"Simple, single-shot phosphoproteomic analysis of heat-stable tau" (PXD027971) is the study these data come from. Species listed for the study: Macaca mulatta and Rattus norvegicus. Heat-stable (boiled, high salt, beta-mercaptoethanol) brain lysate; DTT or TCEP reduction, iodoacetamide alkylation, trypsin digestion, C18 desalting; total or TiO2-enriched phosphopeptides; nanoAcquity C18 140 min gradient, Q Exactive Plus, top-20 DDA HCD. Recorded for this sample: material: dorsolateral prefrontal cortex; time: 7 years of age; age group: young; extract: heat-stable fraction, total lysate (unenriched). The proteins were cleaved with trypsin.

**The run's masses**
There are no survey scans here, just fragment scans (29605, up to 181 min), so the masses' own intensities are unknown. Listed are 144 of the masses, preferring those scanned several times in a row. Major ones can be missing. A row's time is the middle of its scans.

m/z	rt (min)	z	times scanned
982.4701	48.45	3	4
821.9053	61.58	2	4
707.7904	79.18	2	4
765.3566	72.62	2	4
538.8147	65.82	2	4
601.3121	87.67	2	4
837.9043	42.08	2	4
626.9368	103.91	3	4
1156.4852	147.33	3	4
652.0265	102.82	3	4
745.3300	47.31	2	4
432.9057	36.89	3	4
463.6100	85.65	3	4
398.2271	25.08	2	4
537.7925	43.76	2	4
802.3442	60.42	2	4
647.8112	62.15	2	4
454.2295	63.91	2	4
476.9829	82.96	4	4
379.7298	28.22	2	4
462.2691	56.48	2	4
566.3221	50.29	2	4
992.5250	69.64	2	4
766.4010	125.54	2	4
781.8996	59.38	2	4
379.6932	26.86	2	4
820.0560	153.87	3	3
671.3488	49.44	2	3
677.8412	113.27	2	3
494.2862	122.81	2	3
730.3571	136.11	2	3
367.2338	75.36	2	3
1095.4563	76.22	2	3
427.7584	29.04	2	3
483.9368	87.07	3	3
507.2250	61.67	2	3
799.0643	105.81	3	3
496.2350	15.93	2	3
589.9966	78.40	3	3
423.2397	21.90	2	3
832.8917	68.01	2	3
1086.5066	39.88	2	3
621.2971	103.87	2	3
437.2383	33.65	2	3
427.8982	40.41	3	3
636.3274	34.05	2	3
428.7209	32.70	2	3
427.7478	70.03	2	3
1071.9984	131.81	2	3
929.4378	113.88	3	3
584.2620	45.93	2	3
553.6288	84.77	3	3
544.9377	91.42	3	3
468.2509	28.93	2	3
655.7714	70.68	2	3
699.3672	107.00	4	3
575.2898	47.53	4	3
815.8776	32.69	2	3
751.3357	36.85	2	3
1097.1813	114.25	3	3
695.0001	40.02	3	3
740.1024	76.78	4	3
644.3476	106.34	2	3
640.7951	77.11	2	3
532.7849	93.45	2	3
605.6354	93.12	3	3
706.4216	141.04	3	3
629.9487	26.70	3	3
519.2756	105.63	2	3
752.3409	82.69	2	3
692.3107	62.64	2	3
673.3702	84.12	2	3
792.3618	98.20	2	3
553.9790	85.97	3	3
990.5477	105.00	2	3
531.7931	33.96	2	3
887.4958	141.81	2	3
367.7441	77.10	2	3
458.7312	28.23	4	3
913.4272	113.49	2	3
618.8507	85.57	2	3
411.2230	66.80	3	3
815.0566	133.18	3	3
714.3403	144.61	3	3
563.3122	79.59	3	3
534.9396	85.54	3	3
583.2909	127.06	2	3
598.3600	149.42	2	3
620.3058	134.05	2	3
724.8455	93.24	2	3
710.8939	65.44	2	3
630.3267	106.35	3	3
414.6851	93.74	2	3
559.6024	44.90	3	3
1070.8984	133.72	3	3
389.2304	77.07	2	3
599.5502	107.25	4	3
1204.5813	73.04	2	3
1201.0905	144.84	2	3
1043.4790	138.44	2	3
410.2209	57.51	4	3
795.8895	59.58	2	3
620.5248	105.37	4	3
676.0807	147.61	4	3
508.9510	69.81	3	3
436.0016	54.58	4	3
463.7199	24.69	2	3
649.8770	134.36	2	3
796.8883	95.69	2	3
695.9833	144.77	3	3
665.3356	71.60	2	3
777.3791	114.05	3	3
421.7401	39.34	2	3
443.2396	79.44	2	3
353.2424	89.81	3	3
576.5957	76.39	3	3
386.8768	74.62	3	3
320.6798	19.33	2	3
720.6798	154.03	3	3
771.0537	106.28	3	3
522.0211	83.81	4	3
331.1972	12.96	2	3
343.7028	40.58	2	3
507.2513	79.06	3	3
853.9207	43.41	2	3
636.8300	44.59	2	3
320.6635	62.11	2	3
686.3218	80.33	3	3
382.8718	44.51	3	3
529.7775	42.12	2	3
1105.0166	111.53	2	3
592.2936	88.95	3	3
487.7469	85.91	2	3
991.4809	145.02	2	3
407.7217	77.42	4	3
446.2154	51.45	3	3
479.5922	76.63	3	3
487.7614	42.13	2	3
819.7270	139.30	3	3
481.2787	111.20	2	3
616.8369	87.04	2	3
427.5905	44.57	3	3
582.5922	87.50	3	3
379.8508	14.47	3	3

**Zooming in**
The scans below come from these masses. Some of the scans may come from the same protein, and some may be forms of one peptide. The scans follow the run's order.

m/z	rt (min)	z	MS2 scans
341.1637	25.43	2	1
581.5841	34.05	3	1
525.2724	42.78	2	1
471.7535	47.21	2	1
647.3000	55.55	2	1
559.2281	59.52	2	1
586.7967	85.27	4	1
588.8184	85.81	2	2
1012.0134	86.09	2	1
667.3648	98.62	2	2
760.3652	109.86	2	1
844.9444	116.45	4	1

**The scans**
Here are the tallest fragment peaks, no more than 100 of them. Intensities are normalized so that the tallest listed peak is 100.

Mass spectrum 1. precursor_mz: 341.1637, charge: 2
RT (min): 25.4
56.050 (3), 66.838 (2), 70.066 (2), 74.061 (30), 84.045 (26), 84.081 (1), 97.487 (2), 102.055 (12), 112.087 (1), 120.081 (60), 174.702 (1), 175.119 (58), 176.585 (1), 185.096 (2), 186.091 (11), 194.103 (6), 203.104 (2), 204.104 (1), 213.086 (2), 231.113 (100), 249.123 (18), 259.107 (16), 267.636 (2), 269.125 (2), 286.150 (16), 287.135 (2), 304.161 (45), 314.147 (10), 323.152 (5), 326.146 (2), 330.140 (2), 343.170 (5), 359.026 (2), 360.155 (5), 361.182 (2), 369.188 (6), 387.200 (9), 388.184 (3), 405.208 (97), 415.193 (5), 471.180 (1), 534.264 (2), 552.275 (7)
Fragment ions: no assignments
Top candidate: no peptide assigned

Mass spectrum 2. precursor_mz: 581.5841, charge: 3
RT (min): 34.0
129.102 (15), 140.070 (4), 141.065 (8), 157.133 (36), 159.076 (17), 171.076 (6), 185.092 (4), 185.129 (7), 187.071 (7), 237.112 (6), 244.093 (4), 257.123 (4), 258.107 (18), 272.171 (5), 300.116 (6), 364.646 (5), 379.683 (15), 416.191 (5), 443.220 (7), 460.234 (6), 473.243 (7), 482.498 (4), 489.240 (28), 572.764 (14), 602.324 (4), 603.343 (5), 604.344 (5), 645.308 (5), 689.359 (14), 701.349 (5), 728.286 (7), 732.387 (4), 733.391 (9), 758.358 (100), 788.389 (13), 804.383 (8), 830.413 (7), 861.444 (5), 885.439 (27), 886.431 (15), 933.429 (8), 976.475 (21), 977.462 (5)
Fragment ions: no assignments
Top candidate: not identified

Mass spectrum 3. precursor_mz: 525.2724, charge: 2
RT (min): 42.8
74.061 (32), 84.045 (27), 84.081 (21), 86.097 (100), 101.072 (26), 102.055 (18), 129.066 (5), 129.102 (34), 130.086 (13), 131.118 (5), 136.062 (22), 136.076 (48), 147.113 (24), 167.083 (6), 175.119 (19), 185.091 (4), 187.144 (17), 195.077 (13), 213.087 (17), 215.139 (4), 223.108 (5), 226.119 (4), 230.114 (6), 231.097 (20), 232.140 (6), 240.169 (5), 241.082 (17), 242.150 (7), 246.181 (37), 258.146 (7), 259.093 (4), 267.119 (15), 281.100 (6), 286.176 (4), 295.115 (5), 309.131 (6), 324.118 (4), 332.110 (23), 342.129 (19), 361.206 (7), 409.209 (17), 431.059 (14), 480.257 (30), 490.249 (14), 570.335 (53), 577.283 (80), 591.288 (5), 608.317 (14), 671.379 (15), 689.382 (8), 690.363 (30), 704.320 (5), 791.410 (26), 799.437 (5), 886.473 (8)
Fragment ions:
175.12 → y1
232.14 → y2
570.34 → y5
671.38 → y6
799.44 → y7
886.47 → y8
223.11 → a2
74.06 → immonium T
84.05 → immonium Q-NH3
86.10 → immonium L/I
101.07 → immonium Q
136.08 → immonium Y
Top candidate: YSQTPQIGR, probable

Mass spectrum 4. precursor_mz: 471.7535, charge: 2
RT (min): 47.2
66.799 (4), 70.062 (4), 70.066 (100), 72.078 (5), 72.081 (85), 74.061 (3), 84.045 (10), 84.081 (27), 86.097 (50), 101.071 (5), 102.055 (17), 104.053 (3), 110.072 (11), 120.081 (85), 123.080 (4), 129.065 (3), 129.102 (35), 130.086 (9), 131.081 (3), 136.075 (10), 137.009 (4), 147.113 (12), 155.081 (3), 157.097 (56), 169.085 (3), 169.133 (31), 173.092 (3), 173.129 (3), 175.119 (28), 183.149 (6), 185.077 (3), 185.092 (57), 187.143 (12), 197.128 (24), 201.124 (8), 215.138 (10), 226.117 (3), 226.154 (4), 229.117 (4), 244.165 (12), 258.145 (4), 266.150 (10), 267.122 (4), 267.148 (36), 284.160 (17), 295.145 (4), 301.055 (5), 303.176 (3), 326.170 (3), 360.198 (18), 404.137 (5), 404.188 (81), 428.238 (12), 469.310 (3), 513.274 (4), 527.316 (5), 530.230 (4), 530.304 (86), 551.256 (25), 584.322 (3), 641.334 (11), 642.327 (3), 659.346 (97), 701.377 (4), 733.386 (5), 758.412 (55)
Fragment ions:
175.12 → y1
303.18 → y3
360.20 → y4
530.30 → y6
659.35 → y7
758.41 → y8
428.24 → y9++
185.09 → b2
284.16 → b3
513.27 → y6-NH3
641.33 → y7-H2O
266.15 → b3-H2O
157.10 → a2
101.07 → int(GA-CO)
129.07 → int(GA)
169.13 → int(PV-CO)
197.13 → int(PV)
201.12 → int(VE-CO)
229.12 → int(VE)
326.17 → int(PVE)
70.07 → immonium P
72.08 → immonium V
84.05 → immonium E-H2O
86.10 → immonium L/I
102.06 → immonium E
Top candidate: SPVEGLGGAR, confident

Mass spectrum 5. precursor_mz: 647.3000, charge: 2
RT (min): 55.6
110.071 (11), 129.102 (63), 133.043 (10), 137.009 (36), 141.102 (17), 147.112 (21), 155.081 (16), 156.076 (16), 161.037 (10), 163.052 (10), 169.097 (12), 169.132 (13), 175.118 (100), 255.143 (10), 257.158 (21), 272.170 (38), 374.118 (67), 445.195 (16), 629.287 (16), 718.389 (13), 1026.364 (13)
Fragment ions: no assignments
Top candidate: unassigned

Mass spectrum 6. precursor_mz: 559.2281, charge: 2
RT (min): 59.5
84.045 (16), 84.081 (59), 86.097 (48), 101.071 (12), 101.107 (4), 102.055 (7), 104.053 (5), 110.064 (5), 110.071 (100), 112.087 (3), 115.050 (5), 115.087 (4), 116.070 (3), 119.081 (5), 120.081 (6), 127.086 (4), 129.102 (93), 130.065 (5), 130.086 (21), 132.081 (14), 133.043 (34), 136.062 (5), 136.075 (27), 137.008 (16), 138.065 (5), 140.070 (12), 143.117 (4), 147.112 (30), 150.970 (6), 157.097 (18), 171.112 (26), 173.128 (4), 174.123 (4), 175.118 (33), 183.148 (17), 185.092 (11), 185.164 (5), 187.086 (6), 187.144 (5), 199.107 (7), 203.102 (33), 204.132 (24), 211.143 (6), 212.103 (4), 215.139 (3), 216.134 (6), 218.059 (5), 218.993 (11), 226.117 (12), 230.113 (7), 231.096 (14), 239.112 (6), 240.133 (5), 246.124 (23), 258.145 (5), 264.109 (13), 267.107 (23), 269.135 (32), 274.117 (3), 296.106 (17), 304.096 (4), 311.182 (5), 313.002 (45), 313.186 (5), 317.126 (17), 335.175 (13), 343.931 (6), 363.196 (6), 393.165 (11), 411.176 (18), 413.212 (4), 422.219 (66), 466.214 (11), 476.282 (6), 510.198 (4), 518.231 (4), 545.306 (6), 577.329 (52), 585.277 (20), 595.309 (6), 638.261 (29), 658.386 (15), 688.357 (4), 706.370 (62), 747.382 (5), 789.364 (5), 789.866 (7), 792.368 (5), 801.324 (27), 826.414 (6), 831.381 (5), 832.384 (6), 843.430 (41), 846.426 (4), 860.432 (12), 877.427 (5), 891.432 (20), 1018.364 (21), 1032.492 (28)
Fragment ions:
147.11 → y1
204.13 → y2
335.18 → y3
466.21 → y4
638.26 → y6
801.32 → y7
157.10 → b2
317.13 → b3
130.09 → y1-NH3
129.10 → a2
304.10 → int(GDM)
84.08 → immonium K-NH3
101.11 → immonium K
104.05 → immonium M
133.04 → immonium C(cam)
136.08 → immonium Y
Top candidate: VGC(+57.02)YGDMMGK, confident
Apparently also in the isolation window: SWHETLTSR [z=2] - y1 175.12, b2 274.12, y3 363.20, b3 411.18, y4 476.28, y5 577.33, y6 706.37, y7 843.43

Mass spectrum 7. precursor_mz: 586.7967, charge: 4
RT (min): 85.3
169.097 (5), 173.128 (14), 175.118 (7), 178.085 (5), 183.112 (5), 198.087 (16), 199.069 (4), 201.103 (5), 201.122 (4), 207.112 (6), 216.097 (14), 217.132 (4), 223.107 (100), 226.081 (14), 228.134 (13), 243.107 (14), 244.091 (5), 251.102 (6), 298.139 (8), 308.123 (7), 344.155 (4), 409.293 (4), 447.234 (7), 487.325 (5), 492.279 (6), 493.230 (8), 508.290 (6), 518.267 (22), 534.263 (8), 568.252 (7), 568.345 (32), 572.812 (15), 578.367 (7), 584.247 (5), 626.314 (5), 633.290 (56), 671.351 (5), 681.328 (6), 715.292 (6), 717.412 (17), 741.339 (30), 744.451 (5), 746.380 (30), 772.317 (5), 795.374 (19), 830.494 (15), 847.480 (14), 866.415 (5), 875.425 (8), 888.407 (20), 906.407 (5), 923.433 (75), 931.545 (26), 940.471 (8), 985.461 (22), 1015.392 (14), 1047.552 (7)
Fragment ions:
626.31 → y5
741.34 → y6
888.41 → y7
985.46 → y8
493.23 → y8++
216.10 → b2
633.29 → y11-NH3++
198.09 → b2-H2O
199.07 → b2-NH3
671.35 → b13-H2O++
298.14 → int(PAE)
Top candidate: QSPPKKPAPMPAEPFDNTTYK, probable
Apparently also in the isolation window: SYGANFSWNK [z=2] - b2 251.10, b3 308.12, y3 447.23, y4 534.26, y6 795.37, y7 866.42, y8 923.43

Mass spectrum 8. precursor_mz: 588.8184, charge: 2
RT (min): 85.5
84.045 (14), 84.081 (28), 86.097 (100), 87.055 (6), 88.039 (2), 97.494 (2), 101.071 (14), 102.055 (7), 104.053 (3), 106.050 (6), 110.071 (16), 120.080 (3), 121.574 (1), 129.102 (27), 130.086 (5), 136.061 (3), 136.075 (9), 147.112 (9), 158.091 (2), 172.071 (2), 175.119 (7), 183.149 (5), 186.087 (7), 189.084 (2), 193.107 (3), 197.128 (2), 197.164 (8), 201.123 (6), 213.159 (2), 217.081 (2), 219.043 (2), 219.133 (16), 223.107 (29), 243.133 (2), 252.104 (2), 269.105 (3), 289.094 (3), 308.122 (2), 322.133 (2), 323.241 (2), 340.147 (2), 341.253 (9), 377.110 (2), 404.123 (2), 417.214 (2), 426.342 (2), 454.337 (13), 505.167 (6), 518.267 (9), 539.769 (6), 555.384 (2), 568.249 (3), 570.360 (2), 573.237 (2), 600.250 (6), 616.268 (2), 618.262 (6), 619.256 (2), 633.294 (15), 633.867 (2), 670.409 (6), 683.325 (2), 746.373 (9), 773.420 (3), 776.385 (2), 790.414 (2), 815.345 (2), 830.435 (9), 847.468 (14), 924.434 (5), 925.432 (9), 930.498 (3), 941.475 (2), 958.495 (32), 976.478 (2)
Fragment ions:
106.05 → y1
219.13 → y2
341.25 → b3
454.34 → b4
555.38 → b5
670.41 → b6
773.42 → b7
830.44 → b8
958.50 → b9
88.04 → y1-H2O
201.12 → y2-H2O
323.24 → b3-H2O
941.48 → b9-NH3
426.34 → a4
930.50 → a9
289.09 → int(CGQ)
377.11 → int(TDCG)
404.12 → int(DCGQ)
84.05 → immonium Q-NH3
84.08 → immonium K-NH3
86.10 → immonium L/I
101.07 → immonium Q
Top candidate: KIVITDCGQLS, confident

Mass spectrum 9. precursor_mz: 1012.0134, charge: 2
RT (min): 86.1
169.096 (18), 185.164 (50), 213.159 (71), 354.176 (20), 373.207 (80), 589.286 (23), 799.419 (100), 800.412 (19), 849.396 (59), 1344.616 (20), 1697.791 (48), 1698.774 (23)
Fragment ions:
373.21 → y3
589.29 → y5
799.42 → y7
1344.62 → y12
1697.79 → y16
849.40 → y16++
213.16 → b2
185.16 → a2
169.10 → int(PA)
354.18 → int(PAGQ)
Top candidate: VILPAGQTEDAEPISEPEK, probable

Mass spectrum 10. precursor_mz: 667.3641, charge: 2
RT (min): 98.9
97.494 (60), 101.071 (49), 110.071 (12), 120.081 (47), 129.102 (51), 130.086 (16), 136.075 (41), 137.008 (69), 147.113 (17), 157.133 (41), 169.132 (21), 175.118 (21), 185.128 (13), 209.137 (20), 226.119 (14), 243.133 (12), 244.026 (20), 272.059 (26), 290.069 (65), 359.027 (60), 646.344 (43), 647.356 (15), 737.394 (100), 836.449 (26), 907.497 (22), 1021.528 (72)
Fragment ions:
175.12 → y1
737.39 → y6
836.45 → y7
907.50 → y8
1021.53 → y9
185.13 → b2
157.13 → a2
101.07 → immonium Q
120.08 → immonium F
Top candidate: ALQNAVTTFVNR, confident

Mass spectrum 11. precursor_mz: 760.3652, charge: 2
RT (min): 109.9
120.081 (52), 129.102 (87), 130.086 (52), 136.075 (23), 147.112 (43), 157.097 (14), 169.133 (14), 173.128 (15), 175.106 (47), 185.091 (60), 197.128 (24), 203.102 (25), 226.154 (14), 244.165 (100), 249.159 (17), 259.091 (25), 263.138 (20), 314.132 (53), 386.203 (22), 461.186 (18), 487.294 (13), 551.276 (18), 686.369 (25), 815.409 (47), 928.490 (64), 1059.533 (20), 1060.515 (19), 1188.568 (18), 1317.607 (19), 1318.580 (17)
Fragment ions:
147.11 → y1
244.17 → y2
686.37 → y6
815.41 → y7
928.49 → y8
1059.53 → y9
1188.57 → y10
1317.61 → y11
203.10 → b2
461.19 → b4
129.10 → y1-H2O
130.09 → y1-NH3
226.15 → y2-H2O
185.09 → b2-H2O
314.13 → b3-H2O
175.11 → a2
259.09 → int(EE)
Top candidate: TTEEMLEAELEPK, confident

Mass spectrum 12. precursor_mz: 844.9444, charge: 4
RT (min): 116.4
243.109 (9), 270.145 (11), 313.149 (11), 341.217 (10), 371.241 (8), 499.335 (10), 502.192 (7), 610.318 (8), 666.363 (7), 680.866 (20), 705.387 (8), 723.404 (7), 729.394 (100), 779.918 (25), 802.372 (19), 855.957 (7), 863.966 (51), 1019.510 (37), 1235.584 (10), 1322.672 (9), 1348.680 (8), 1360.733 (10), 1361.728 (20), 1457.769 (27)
Fragment ions:
371.24 → y3
499.34 → y4
1360.73 → y13
680.87 → y13++
1457.77 → y14
729.39 → y14++
779.92 → y15++
863.97 → y17++
313.15 → b4
610.32 → b7
723.40 → b8
705.39 → b8-H2O
243.11 → int(GGQ)
270.15 → int(APT)
Top candidate: GSPAPTVLAEEATAGGQLPATPPGAAEGHLEKPVR, probable

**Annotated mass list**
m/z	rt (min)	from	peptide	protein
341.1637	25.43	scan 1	unknown	-
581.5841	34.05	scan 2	unknown	-
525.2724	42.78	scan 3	YSQTPQIGR	TANC2
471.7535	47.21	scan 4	SPVEGLGGAR	TSSC4
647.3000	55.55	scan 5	unknown	-
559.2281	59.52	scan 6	VGC(+57.02)YGDMMGK	VCAN
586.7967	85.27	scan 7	QSPPKKPAPMPAEPFDNTTYK	a variant or close relative of NDUFV3
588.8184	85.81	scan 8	KIVITDCGQLS	PPIF
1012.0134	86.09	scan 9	VILPAGQTEDAEPISEPEK	HYOU1
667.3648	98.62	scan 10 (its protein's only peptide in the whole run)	ALQNAVTTFVNR	HGS (rests on one peptide)
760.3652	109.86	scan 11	TTEEMLEAELEPK	EIF4G3
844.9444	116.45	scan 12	GSPAPTVLAEEATAGGQLPATPPGAAEGHLEKPVR	NDUFV3

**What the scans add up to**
- Scans 7 and 12: 2 peptides of NADH dehydrogenase [ubiquinone] flavoprotein 3, mitochondrial isoform a (NDUFV3, H9FUU3) or of its close relatives.